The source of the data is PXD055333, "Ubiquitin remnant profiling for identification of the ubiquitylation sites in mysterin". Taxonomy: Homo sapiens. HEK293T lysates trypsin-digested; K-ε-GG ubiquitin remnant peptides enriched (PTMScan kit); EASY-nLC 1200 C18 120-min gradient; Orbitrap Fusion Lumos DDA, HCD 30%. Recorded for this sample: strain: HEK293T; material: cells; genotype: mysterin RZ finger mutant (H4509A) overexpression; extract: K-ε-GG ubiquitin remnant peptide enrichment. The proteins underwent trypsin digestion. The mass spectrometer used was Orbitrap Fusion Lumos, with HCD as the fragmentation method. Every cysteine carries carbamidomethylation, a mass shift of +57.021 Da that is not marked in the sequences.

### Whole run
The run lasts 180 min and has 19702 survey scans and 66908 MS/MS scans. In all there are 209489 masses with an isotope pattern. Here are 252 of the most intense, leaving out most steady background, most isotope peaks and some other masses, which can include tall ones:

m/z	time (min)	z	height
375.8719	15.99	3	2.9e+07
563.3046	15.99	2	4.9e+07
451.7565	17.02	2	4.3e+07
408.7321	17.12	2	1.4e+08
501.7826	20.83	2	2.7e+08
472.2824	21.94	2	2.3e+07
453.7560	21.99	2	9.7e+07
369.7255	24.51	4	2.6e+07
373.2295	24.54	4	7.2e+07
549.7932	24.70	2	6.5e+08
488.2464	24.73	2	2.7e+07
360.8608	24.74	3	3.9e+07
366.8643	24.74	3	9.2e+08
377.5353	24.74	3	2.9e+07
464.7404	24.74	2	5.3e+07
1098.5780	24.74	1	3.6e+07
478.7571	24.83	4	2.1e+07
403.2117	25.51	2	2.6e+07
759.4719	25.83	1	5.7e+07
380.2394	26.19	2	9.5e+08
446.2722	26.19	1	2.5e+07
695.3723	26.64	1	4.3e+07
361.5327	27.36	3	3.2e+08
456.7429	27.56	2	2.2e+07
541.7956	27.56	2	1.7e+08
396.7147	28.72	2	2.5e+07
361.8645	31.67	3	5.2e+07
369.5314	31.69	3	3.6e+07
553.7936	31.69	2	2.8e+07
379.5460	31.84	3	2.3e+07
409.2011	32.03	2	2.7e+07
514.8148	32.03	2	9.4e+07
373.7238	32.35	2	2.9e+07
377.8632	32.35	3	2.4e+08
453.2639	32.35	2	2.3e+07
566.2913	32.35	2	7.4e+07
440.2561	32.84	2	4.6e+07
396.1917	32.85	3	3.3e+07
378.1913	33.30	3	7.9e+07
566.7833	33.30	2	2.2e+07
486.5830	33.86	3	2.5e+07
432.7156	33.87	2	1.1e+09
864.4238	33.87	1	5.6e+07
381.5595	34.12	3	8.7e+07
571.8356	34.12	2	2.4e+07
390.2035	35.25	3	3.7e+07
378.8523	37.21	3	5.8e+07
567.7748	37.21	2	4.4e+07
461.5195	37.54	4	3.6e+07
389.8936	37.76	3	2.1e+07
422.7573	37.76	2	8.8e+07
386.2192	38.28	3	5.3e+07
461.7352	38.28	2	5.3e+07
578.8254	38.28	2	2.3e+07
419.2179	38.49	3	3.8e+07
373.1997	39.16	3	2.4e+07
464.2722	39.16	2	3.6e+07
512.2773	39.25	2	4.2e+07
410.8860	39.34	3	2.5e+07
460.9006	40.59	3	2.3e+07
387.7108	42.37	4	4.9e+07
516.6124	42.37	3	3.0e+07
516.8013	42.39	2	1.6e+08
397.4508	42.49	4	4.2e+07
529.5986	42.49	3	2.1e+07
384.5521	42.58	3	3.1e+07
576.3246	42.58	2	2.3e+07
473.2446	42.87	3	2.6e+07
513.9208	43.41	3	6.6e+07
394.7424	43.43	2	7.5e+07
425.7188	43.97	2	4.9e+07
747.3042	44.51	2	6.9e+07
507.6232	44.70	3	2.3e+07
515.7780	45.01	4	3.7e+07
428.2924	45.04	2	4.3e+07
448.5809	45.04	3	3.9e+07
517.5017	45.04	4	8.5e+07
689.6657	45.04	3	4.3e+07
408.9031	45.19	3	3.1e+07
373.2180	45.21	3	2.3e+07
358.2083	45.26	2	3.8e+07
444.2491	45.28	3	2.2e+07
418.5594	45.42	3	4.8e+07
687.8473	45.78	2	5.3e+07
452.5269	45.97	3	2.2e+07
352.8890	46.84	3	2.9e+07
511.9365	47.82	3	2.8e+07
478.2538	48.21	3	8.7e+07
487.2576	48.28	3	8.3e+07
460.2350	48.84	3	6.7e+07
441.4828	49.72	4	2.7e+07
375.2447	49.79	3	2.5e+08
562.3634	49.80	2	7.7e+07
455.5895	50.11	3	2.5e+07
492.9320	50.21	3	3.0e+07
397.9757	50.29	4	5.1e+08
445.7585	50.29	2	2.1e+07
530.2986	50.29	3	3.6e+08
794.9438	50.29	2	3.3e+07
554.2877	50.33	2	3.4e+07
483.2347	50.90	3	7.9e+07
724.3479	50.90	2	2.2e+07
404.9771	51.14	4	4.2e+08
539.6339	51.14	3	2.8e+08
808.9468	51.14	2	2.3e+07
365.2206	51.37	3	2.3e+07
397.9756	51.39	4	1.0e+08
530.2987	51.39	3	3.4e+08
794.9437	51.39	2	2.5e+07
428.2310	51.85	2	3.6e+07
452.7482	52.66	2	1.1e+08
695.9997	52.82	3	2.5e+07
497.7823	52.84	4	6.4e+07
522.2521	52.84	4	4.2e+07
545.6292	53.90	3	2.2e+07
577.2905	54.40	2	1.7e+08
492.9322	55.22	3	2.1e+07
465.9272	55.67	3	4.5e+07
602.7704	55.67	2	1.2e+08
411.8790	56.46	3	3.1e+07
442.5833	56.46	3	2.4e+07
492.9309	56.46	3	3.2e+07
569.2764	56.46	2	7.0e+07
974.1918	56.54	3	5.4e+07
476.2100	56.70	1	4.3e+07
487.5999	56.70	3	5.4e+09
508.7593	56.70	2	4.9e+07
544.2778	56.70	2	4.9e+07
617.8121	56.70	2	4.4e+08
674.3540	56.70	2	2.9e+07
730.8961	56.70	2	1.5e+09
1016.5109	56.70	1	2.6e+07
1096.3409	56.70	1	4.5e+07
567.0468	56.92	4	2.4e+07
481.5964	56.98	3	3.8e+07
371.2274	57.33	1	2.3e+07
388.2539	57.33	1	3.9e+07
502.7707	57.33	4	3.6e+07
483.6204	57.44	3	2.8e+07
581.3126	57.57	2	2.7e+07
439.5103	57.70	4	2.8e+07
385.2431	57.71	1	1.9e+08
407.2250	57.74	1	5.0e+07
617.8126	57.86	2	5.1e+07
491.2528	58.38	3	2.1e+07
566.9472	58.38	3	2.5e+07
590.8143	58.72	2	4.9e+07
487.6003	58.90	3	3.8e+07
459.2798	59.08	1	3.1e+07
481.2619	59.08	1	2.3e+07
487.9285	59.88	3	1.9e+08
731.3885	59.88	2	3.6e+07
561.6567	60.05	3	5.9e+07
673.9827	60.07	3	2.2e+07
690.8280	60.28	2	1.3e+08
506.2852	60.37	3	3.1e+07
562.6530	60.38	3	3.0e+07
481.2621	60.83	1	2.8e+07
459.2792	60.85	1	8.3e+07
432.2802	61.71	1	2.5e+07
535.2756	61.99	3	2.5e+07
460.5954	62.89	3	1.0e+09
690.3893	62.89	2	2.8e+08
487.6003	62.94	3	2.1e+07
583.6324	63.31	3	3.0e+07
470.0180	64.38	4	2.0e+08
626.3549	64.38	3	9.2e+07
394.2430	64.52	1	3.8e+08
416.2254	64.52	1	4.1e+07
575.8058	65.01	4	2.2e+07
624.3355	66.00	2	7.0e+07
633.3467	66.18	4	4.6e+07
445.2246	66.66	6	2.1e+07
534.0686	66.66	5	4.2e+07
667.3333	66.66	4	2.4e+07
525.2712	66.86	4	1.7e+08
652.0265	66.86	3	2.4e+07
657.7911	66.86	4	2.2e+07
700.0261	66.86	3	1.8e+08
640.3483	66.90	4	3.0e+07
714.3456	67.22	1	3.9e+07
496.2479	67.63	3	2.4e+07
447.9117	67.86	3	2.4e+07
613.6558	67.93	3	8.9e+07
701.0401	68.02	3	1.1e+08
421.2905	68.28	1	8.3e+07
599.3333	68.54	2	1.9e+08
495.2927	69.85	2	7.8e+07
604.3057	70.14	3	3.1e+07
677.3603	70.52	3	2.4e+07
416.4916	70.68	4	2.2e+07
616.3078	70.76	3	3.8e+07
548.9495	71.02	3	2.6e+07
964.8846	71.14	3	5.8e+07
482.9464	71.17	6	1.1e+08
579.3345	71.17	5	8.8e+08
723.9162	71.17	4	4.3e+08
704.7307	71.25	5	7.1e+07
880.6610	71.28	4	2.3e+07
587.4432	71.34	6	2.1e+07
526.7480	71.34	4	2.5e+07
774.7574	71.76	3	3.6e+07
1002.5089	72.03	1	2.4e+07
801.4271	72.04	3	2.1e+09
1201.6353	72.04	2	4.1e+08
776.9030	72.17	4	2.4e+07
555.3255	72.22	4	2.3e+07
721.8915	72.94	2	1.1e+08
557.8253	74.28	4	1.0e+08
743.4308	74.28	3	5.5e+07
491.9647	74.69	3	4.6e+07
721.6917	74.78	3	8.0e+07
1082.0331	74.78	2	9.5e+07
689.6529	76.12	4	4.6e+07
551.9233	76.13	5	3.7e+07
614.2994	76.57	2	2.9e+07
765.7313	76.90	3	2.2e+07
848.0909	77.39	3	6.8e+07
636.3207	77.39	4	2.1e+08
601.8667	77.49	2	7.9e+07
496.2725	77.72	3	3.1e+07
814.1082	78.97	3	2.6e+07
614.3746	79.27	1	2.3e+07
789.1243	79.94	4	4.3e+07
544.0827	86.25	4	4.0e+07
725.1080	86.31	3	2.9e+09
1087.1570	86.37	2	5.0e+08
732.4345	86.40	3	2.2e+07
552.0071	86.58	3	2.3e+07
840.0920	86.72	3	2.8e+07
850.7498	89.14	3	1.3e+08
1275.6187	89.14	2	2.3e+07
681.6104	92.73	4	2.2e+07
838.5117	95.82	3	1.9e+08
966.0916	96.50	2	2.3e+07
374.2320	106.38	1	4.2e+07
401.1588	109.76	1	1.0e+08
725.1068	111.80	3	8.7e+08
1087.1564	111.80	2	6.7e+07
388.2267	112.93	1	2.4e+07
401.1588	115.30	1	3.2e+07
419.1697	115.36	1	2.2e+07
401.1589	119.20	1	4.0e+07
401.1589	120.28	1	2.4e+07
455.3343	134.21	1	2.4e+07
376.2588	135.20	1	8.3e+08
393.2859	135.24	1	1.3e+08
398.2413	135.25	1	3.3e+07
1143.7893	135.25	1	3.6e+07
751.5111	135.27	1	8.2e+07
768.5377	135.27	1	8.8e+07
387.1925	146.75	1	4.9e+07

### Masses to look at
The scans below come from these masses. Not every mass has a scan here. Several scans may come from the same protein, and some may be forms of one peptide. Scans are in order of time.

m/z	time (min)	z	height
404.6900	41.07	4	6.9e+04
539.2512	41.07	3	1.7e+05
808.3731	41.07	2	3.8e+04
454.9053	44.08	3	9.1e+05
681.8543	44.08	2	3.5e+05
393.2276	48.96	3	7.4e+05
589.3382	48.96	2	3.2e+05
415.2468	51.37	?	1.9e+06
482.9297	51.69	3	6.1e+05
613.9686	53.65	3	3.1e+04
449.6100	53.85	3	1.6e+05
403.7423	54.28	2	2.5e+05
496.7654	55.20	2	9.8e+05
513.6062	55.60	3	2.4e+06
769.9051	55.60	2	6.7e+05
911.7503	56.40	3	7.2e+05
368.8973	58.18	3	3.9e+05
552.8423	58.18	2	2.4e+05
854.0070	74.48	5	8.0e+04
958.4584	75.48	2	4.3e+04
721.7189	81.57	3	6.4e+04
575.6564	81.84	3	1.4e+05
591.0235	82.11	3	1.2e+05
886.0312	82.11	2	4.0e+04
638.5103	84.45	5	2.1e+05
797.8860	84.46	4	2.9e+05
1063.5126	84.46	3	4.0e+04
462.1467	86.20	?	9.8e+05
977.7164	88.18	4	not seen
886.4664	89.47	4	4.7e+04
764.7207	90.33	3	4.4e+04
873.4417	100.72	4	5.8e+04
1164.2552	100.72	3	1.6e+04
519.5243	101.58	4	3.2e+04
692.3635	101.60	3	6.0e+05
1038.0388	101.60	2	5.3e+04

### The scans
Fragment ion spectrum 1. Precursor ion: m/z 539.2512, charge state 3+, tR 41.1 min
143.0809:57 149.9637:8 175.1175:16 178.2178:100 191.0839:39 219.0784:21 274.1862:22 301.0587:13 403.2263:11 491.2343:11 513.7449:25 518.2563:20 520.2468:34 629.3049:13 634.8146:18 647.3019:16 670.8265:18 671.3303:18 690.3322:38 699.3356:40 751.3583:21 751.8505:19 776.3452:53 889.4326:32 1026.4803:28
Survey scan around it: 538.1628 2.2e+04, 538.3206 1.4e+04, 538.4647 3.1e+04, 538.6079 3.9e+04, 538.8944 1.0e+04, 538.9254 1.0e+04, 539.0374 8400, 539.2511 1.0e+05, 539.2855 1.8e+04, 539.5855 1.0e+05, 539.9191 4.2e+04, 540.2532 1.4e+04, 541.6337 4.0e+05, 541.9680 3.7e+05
Fragment matches:
mz,ion
776.3452,y6
699.3356,y10++
191.0839,a2
690.3322,y10-H2O++
889.4326,y7
1026.4803,y8
513.7449,y8++
274.1862,y2
219.0784,b2
518.2563,y4
634.8146,y9++
647.3019,y5
175.1175,y1
403.2263,y3
Candidates:
  SMEK[+114.0429]HIEEDEVR: high

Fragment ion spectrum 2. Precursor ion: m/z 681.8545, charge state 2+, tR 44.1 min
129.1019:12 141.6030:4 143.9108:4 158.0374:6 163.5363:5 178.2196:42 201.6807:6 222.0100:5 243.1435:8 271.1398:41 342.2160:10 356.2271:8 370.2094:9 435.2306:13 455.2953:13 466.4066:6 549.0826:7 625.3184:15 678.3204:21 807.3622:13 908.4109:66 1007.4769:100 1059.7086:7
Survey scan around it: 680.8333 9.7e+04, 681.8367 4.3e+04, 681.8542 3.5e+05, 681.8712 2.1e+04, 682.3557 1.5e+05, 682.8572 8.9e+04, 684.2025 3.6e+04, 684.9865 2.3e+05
Fragment matches:
mz,ion
1007.4769,y9
908.4109,y8
678.3204,y6
625.3184,y10++
807.3622,y7
435.2306,y3
455.2953,b3
342.2160,K[+114.0429]V internal
356.2271,b2
Candidates:
  LK[+114.0429]VTEGGEPYR: high

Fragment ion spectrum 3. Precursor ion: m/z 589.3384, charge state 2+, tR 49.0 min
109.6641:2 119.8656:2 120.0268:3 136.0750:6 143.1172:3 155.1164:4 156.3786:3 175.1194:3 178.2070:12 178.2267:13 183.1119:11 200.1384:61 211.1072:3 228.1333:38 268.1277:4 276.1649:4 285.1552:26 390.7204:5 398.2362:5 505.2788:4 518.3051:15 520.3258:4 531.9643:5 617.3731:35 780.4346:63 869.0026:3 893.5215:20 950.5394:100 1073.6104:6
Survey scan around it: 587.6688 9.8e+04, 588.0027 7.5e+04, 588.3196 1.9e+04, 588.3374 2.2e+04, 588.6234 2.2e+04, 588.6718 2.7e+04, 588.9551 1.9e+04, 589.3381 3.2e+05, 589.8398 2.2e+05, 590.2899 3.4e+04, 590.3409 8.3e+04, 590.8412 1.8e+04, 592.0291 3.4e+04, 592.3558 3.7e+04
Fragment matches:
mz,ion
950.5394,y7
780.4346,y5
200.1384,a2
228.1333,b2
617.3731,y4
285.1552,b3
893.5215,y6
518.3051,y3
136.0750,Imm-Y
398.2362,b4
390.7204,y5++
268.1277,b3-NH3
276.1649,y2
505.2788,YVK[+114.0429] internal
175.1194,y1
211.1072,b2-NH3
Candidates:
  NLGLYVK[+114.0429]TR: high

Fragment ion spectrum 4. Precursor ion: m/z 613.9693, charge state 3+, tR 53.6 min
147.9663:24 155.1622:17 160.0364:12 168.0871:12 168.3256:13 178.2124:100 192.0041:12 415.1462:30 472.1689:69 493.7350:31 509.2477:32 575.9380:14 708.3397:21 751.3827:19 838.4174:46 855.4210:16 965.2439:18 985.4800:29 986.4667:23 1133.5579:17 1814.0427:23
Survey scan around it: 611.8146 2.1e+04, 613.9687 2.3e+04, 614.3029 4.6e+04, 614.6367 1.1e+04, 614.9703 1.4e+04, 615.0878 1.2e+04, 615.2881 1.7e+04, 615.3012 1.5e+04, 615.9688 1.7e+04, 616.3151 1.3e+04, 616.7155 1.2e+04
Fragment matches:
mz,ion
838.4174,y6
509.2477,y4
985.4800,y7
708.3397,b8
751.3827,y5
855.4210,b9
Candidates:
  AHGNLGSAFFSK[+114.0429]GNYR: fairly high

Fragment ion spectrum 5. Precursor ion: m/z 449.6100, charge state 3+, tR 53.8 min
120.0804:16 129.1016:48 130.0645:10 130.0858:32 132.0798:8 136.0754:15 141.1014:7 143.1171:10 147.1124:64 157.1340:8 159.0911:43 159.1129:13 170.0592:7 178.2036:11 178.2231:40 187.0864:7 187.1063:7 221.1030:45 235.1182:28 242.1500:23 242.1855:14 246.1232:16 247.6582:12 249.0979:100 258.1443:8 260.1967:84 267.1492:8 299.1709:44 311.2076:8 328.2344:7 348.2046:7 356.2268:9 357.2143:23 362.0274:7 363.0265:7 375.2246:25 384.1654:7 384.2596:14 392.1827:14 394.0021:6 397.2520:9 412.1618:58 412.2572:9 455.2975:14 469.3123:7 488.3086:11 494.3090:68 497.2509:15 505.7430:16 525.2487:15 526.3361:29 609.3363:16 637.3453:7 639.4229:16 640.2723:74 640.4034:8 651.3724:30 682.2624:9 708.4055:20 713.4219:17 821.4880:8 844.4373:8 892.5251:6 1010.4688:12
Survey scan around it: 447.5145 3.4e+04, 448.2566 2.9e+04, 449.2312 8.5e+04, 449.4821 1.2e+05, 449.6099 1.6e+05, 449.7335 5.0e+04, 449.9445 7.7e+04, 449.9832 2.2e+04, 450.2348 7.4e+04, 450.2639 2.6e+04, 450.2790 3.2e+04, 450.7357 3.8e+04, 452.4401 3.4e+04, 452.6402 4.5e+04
Fragment matches:
mz,ion
260.1967,y2
494.3090,y4
147.1124,y1
129.1016,y1-H2O
130.0858,y1-NH3
526.3361,b4
708.4055,y6
639.4229,b5
609.3363,y5
242.1855,y2-H2O
455.2975,b3
247.6582,y4++
356.2268,b2
397.2520,y3
311.2076,b5-H2O++
821.4880,y7
328.2344,a2
348.2046,PHI internal
892.5251,y8
Candidates:
  K[+114.0429]LVAIVDPHIK: high

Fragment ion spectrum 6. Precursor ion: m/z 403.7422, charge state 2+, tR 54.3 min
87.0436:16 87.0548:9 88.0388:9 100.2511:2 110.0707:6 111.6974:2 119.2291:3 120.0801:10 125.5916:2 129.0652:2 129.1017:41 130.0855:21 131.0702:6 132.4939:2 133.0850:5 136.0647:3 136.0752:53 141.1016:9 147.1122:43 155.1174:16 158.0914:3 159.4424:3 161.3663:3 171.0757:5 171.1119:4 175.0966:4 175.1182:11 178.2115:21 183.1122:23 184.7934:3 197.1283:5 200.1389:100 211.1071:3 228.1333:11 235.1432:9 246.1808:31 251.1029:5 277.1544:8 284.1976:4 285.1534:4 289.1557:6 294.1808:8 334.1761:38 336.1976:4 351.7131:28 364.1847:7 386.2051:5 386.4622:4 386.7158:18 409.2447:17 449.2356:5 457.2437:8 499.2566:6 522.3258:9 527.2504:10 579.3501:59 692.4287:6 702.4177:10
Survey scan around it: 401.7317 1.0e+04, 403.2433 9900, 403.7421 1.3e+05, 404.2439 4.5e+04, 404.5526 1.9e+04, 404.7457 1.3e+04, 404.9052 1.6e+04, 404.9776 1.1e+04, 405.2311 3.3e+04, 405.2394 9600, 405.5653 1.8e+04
Against scan 3, this peptide measures about 371.19 Da lighter. Recurring here: that scan's b2 and b3. Shifted by that mass: that scan's y3 to 147.1122 (y1 here), y4 to 246.1808 (y2 here), y5 to 409.2447 (y3 here), y6 to 522.3258 (y4 here), y7 to 579.3501 (y5 here).
Fragment matches:
mz,ion
200.1389,a2
579.3501,y5
136.0752,Imm-Y
147.1122,y1
129.1017,y1-H2O
334.1761,GLY internal
246.1808,y2
130.0855,y1-NH3
409.2447,y3
228.1333,b2
87.0548,a1
522.3258,y4
277.1544,LY internal
692.4287,y6
285.1534,b3
171.1119,LG internal
284.1976,LGL internal
211.1071,b2-NH3
Candidates:
  NLGLYVK: high

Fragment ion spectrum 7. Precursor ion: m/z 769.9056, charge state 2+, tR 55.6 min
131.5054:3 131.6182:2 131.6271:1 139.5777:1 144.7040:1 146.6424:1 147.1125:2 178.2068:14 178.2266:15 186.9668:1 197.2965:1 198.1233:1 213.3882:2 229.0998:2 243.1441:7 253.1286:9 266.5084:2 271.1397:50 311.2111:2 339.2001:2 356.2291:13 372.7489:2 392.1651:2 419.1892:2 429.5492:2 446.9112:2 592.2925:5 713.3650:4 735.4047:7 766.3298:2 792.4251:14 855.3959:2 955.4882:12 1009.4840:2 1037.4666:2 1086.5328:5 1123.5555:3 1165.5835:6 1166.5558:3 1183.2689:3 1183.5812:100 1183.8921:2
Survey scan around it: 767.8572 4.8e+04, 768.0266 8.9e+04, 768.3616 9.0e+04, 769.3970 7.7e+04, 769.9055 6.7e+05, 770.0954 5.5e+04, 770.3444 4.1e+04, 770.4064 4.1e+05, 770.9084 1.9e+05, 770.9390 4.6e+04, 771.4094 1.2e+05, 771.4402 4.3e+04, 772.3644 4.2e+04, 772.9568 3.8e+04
Fragment matches:
mz,ion
1183.5812,y11
792.4251,y8
356.2291,b2
955.4882,y9
735.4047,y7
592.2925,y11++
1086.5328,y10
713.3650,y12++
1166.5558,y11-NH3
147.1125,y1
339.2001,b2-NH3
229.0998,PM internal
392.1651,PMY internal
419.1892,PGYT internal
Candidates:
  LK[+114.0429]PMYGPGYTGLK: high

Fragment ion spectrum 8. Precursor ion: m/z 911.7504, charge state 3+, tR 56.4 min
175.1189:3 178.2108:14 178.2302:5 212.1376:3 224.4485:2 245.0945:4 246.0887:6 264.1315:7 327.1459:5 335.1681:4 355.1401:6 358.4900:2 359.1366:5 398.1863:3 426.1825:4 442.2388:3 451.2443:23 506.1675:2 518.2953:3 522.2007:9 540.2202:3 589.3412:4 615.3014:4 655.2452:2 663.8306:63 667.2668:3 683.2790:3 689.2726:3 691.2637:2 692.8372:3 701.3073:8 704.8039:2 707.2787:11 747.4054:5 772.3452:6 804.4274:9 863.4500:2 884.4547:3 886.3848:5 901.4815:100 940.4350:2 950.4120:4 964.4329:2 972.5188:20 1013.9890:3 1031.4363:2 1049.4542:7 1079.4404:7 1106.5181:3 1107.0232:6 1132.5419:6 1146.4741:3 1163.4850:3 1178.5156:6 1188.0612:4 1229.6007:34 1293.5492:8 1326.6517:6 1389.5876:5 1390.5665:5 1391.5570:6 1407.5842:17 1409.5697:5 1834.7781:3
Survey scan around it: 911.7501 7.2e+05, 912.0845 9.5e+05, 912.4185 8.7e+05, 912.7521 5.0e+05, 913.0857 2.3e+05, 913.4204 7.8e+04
Fragment matches:
mz,ion
901.4815,y8
663.8306,y12++
1229.6007,y11
451.2443,y8++
972.5188,y9
1407.5842,b13
707.2787,b6
804.4274,y7
522.2007,b4
1293.5492,b11
1079.4404,b9
1132.5419,y10
1326.6517,y12
355.1401,PPC internal
1107.0232,y21++ isotope
246.0887,MN internal
1178.5156,b10
747.4054,y6
1390.5665,b13-NH3
1389.5876,b13-H2O
359.1366,b3
1188.0612,y22++
245.0945,b2
589.3412,y4
615.3014,y11++
950.4120,b8
442.2388,y8-H2O++
884.4547,y8-NH3
1106.5181,y21++
540.2202,b9++
175.1189,y1
518.2953,y3
689.2726,b6-H2O
1013.9890,y19++
667.2668,b12-NH3++
Candidates:
  [+42.0106]-AMNYNAKDEVDGGPPCAPGGTAK[+114.0429]TR: high

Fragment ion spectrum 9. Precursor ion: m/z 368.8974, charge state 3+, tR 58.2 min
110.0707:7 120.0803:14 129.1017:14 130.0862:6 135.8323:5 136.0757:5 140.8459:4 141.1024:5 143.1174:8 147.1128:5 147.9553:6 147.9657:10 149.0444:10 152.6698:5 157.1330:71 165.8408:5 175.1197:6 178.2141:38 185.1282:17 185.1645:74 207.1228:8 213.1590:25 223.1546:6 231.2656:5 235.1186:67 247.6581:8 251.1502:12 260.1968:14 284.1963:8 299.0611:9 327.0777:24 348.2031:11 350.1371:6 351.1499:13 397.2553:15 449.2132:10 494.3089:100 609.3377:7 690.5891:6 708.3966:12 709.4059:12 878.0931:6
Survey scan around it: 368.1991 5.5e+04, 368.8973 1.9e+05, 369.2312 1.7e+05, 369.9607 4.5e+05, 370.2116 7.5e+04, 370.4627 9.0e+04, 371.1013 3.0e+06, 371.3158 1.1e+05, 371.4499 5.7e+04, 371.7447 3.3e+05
Against scan 5, this peptide measures about 242.14 Da lighter. The peaks in common include that scan's y1, y2, y3, y4, y4++ and y5. Shifted by that mass: that scan's b3 to 213.1590 (b2 here), b4 to 284.1963 (b3 here).
Fragment matches:
mz,ion
494.3089,y4
185.1645,a2
157.1330,AI-CO internal
235.1186,PH internal
213.1590,b2
185.1282,AI internal
397.2553,y3
260.1968,y2
129.1017,y1-H2O
251.1502,HI internal
348.2031,PHI internal
449.2132,VDPH internal
247.6581,y4++
284.1963,b3
207.1228,PH-CO internal
609.3377,y5
110.0707,Imm-H
223.1546,HI-CO internal
130.0862,y1-NH3
147.1128,y1
Candidates:
  LVAIVDPHIK: high

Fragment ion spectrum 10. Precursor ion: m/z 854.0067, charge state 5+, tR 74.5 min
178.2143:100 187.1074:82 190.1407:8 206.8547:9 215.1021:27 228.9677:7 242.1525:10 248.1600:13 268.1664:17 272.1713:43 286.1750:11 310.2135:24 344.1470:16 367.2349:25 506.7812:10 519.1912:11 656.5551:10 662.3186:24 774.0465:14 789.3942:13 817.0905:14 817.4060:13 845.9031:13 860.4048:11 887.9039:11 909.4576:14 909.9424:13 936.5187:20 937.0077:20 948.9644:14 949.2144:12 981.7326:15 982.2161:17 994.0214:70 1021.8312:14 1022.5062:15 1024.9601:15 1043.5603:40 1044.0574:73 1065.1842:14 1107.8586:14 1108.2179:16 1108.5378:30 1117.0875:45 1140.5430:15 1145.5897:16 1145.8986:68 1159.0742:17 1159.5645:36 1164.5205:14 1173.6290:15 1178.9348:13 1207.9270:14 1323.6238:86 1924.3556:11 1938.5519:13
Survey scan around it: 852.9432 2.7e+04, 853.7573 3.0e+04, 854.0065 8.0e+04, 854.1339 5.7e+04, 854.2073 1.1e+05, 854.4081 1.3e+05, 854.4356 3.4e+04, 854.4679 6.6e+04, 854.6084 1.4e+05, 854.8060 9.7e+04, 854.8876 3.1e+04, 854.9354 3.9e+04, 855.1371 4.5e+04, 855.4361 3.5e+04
Fragment matches: none made
Candidates: not identified

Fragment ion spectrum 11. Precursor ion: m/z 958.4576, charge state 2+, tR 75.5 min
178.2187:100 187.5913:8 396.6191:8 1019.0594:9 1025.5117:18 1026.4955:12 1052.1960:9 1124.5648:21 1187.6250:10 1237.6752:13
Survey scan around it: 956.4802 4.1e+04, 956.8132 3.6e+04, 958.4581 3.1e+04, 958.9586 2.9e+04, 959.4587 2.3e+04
Fragment matches:
mz,ion
1124.5648,y8
1025.5117,y7
1237.6752,y9
Candidates:
  STACQMLVCYAK[+114.0429]ELK: low
  STACQMLVCYAKELK[+114.0429]: very low
These differ only in where the modification sits.

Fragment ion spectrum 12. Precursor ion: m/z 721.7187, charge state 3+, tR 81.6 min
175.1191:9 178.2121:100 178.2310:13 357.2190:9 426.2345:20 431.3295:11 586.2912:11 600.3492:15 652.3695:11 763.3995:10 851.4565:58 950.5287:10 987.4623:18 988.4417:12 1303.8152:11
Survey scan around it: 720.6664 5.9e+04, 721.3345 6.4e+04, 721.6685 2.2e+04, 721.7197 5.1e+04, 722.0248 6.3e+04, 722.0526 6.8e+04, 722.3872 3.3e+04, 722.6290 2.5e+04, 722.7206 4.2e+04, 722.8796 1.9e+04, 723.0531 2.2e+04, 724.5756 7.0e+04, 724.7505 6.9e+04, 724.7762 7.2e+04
Fragment matches:
mz,ion
851.4565,y7
426.2345,y7++
987.4623,b9
950.5287,y8
175.1191,y1
Candidates:
  K[+114.0429]MAAGDIGELLVPHMPTIR: low

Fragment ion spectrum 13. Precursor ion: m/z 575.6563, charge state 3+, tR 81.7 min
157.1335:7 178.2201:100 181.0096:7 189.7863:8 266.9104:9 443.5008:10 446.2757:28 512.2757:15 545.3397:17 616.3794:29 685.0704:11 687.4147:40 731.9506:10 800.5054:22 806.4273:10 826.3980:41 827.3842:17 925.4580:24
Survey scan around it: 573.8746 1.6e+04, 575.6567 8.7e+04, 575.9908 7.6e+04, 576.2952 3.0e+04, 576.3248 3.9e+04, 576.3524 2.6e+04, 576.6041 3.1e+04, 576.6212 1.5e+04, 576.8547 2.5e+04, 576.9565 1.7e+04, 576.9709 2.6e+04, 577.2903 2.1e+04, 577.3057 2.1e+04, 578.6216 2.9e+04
Fragment matches:
mz,ion
826.3980,b8
687.4147,y6
616.3794,y5
446.2757,y3
925.4580,b9
800.5054,y7
545.3397,y4
512.2757,b5
Candidates:
  SPVEVAQDVLAAVGK[+114.0429]K: fairly high

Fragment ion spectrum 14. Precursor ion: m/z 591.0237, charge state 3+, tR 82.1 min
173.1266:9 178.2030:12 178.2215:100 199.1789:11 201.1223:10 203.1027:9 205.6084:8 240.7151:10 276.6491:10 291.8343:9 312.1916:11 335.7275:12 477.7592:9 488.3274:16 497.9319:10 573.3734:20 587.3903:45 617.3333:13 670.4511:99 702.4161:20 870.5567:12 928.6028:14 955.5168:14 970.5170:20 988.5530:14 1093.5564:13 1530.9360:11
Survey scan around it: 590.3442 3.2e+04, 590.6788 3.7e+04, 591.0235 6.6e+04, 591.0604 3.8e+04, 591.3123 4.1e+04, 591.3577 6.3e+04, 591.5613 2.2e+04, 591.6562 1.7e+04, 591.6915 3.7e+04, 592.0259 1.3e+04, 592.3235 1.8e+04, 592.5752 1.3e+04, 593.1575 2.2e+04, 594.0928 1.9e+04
Fragment matches:
mz,ion
670.4511,y6
587.3903,b5
970.5170,b9-H2O
488.3274,b4
335.7275,y6++
870.5567,y8
312.1916,PLT internal
Candidates:
  KIVFVPGCSIPLTIVK: fairly high

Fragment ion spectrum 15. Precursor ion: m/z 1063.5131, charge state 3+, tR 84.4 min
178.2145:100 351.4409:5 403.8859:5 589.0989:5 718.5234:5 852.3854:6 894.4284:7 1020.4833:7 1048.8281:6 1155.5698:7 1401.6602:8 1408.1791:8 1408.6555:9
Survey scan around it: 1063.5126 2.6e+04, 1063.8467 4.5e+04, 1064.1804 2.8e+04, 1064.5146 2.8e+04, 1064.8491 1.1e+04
Fragment matches:
mz,ion
1401.6602,b11
1408.1791,y25++
894.4284,y16++
1020.4833,y9
Candidates:
  K[+114.0429]MDEYVASLHLPSFDAHLTELTDDQAK: low

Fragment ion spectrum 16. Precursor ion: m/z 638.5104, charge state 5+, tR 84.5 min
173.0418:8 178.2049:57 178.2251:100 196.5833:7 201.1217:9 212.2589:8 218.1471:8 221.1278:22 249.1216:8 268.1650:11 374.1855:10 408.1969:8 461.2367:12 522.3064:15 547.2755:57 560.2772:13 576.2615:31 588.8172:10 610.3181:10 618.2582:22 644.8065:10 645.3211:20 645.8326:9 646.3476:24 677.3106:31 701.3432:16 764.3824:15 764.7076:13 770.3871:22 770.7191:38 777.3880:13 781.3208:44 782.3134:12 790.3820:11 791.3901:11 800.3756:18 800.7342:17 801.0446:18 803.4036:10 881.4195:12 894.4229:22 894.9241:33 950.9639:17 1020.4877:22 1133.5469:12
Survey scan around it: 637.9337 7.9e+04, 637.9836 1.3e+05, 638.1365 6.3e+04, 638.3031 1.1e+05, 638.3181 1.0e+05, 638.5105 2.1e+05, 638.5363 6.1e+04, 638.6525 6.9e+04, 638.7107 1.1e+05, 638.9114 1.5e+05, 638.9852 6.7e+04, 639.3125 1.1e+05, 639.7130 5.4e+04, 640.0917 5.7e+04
Fragment matches:
mz,ion
781.3208,b5
770.7191,y21+++ isotope
894.9241,y16++ isotope
576.2615,y5
677.3106,y6
1020.4877,y9
894.4229,y16++
618.2582,b4
770.3871,y21+++
800.3756,b20+++
950.9639,y17++
701.3432,b11++
1133.5469,y10
461.2367,y4
791.3901,y7 isotope
790.3820,y7
644.8065,b10++
374.1855,b2
803.4036,y22+++
201.1217,y2-NH3
218.1471,y2
Candidates:
  K[+114.0429]MDEYVASLHLPSFDAHLTELTDDQAK: high

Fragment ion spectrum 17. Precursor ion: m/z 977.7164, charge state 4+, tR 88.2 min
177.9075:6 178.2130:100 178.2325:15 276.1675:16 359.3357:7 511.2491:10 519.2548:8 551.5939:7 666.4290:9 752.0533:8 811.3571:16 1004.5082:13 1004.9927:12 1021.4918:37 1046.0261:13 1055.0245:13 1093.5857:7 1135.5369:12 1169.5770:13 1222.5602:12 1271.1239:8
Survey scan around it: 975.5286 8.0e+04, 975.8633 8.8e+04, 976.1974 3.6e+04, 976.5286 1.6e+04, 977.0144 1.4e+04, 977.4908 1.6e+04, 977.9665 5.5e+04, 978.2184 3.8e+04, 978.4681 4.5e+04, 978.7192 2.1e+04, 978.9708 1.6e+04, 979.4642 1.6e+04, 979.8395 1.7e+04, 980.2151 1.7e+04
Fragment matches:
mz,ion
1021.4918,y9
811.3571,y7
276.1675,y2
1004.5082,b18++
1046.0261,b19-H2O++
1055.0245,b19++
1222.5602,y11
1135.5369,y10
511.2491,y9++
519.2548,y5
Candidates:
  LQGK[+114.0429]SLFGFSGSHSYSPITVESDFSNPLYEAGDTR: low

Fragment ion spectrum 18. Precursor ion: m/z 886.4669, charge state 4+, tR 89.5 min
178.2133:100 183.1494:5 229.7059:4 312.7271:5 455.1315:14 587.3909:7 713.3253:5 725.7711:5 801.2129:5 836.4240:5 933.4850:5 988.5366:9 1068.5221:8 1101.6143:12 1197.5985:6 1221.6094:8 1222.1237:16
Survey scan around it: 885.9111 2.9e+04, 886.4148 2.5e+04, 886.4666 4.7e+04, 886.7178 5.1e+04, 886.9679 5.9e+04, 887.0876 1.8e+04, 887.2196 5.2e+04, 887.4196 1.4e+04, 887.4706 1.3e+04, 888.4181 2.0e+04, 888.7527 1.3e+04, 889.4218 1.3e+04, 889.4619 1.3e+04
Fragment matches:
mz,ion
1101.6143,b10
988.5366,b9
1221.6094,y22++
587.3909,b5
1197.5985,y11
933.4850,y9
Candidates:
  KIVFVPGCSIPLTIVK[+114.0429]SDGGYTYDTSDLAAIK: low

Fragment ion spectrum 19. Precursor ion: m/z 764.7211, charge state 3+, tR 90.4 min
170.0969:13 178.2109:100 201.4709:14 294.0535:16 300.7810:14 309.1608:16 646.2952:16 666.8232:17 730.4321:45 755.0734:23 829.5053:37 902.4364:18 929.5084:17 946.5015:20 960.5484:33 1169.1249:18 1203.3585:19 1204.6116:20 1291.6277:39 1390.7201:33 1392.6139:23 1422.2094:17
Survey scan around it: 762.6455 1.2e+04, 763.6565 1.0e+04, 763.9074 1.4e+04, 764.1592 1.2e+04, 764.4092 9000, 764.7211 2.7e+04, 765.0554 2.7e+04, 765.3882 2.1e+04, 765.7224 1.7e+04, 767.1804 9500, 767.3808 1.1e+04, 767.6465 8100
Fragment matches:
mz,ion
730.4321,y6
1291.6277,y11
829.5053,y7
960.5484,y8
1390.7201,y12
1204.6116,y10
902.4364,b8
Candidates:
  ATMDAGK[+114.0429]LVSDEMVVELIEK: fairly high

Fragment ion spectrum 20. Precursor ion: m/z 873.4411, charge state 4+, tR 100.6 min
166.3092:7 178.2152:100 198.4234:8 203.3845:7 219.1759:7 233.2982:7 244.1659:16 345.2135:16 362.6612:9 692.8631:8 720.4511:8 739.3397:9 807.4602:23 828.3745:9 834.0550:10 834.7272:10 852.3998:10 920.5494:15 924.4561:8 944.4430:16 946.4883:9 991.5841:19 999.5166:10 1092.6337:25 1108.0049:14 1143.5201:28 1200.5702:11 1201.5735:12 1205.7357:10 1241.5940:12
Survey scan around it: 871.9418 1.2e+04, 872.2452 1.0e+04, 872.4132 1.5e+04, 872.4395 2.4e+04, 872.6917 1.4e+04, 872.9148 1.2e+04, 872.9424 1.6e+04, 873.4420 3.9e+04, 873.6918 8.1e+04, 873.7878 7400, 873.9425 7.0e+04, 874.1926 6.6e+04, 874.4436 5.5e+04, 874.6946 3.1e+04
Fragment matches:
mz,ion
1143.5201,b19++
1092.6337,y10
807.4602,y7
991.5841,y9
244.1659,y2
345.2135,y3
944.4430,b7
920.5494,y8
1108.0049,b18++
1241.5940,b21-H2O++
834.0550,b21+++
924.4561,b24+++
Candidates:
  MK[+114.0429]DNDLLVTELYHDPSNDAITALSVYLTPK: fairly high

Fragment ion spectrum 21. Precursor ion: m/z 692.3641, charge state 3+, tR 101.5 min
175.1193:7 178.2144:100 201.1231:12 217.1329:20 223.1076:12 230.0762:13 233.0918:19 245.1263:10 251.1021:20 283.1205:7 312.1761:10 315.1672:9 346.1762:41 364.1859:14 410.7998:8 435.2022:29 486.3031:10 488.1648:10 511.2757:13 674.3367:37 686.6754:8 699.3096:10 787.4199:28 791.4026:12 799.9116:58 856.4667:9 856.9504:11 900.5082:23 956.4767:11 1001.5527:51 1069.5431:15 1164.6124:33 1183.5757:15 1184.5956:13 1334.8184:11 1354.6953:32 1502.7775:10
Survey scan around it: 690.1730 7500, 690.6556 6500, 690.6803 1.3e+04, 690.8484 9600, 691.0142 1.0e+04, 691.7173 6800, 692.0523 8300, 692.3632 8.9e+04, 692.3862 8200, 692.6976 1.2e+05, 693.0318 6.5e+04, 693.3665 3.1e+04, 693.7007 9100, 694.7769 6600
Fragment matches:
mz,ion
799.9116,y12++
1001.5527,y8
346.1762,b3-H2O
674.3367,y5
1164.6124,y9
1354.6953,y10
435.2022,PFW[+3.9949] internal
787.4199,y6
900.5082,y7
251.1021,b2
217.1329,PF-CO internal
233.0918,b2-H2O
364.1859,b3
511.2757,y4
791.4026,y12-NH3++
223.1076,a2
201.1231,SL internal
312.1761,y2
245.1263,PF internal
699.3096,PFW[+3.9949]YT internal
856.4667,y13++
686.6754,parent-NH3+++
175.1193,y1
Candidates:
  YSLLPFW[+3.9949]YTLLYQAHR: fairly high

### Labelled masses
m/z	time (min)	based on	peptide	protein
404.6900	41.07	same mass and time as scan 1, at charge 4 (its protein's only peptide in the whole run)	SMEK[+114.0429]HIEEDEVR	STX3 (rests on one peptide)
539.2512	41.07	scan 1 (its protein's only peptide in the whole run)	SMEK[+114.0429]HIEEDEVR	STX3 (rests on one peptide)
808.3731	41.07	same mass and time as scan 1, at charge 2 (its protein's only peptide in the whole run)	SMEK[+114.0429]HIEEDEVR	STX3 (rests on one peptide)
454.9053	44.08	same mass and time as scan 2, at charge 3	LK[+114.0429]VTEGGEPYR	GANAB
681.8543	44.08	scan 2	LK[+114.0429]VTEGGEPYR	GANAB
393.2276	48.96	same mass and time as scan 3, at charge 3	NLGLYVK[+114.0429]TR	GANAB
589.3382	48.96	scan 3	NLGLYVK[+114.0429]TR	GANAB
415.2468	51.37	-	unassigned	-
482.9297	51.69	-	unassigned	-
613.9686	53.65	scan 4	AHGNLGSAFFSK[+114.0429]GNYR	TTC28
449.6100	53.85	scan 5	K[+114.0429]LVAIVDPHIK	GANAB
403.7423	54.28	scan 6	NLGLYVK	GANAB
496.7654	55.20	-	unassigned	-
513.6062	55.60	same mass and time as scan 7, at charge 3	LK[+114.0429]PMYGPGYTGLK	USP13
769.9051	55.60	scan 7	LK[+114.0429]PMYGPGYTGLK	USP13
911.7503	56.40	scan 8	[+42.0106]-AMNYNAKDEVDGGPPCAPGGTAK[+114.0429]TR	TMEM30A
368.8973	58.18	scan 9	LVAIVDPHIK	GANAB
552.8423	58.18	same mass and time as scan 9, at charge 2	LVAIVDPHIK	GANAB
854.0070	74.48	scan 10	unassigned	-
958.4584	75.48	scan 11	STACQMLVCYAK[+114.0429]ELK (uncertain)	IPO5, if the peptide is right
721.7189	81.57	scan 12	K[+114.0429]MAAGDIGELLVPHMPTIR (uncertain)	USP13, if the peptide is right
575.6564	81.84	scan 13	SPVEVAQDVLAAVGK[+114.0429]K	DHRS7B
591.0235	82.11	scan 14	KIVFVPGCSIPLTIVK	RARS1
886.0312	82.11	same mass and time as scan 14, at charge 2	KIVFVPGCSIPLTIVK	RARS1
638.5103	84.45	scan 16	K[+114.0429]MDEYVASLHLPSFDAHLTELTDDQAK	AHCYL1
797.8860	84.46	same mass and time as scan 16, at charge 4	K[+114.0429]MDEYVASLHLPSFDAHLTELTDDQAK	AHCYL1
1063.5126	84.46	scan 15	K[+114.0429]MDEYVASLHLPSFDAHLTELTDDQAK (uncertain)	AHCYL1, if the peptide is right
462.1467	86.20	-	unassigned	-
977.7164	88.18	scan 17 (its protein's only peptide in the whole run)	LQGK[+114.0429]SLFGFSGSHSYSPITVESDFSNPLYEAGDTR (uncertain)	SEZ6L2, if the peptide is right (rests on one peptide)
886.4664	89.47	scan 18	KIVFVPGCSIPLTIVK[+114.0429]SDGGYTYDTSDLAAIK (uncertain)	RARS1, if the peptide is right
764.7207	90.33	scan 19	ATMDAGK[+114.0429]LVSDEMVVELIEK	AK2
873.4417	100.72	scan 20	MK[+114.0429]DNDLLVTELYHDPSNDAITALSVYLTPK	KCTD3
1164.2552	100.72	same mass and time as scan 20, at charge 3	MK[+114.0429]DNDLLVTELYHDPSNDAITALSVYLTPK	KCTD3
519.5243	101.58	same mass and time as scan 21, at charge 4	YSLLPFW[+3.9949]YTLLYQAHR	GANAB
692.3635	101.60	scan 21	YSLLPFW[+3.9949]YTLLYQAHR	GANAB
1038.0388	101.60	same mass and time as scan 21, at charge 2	YSLLPFW[+3.9949]YTLLYQAHR	GANAB

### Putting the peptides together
- Scans 2, 3, 5, 6, 9 and 21: 6 peptides of Neutral alpha-glucosidase AB (GANAB, Q14697). These scans cover residues 268-278, 462-472, 485-493 and 705-720 of its 944 residues.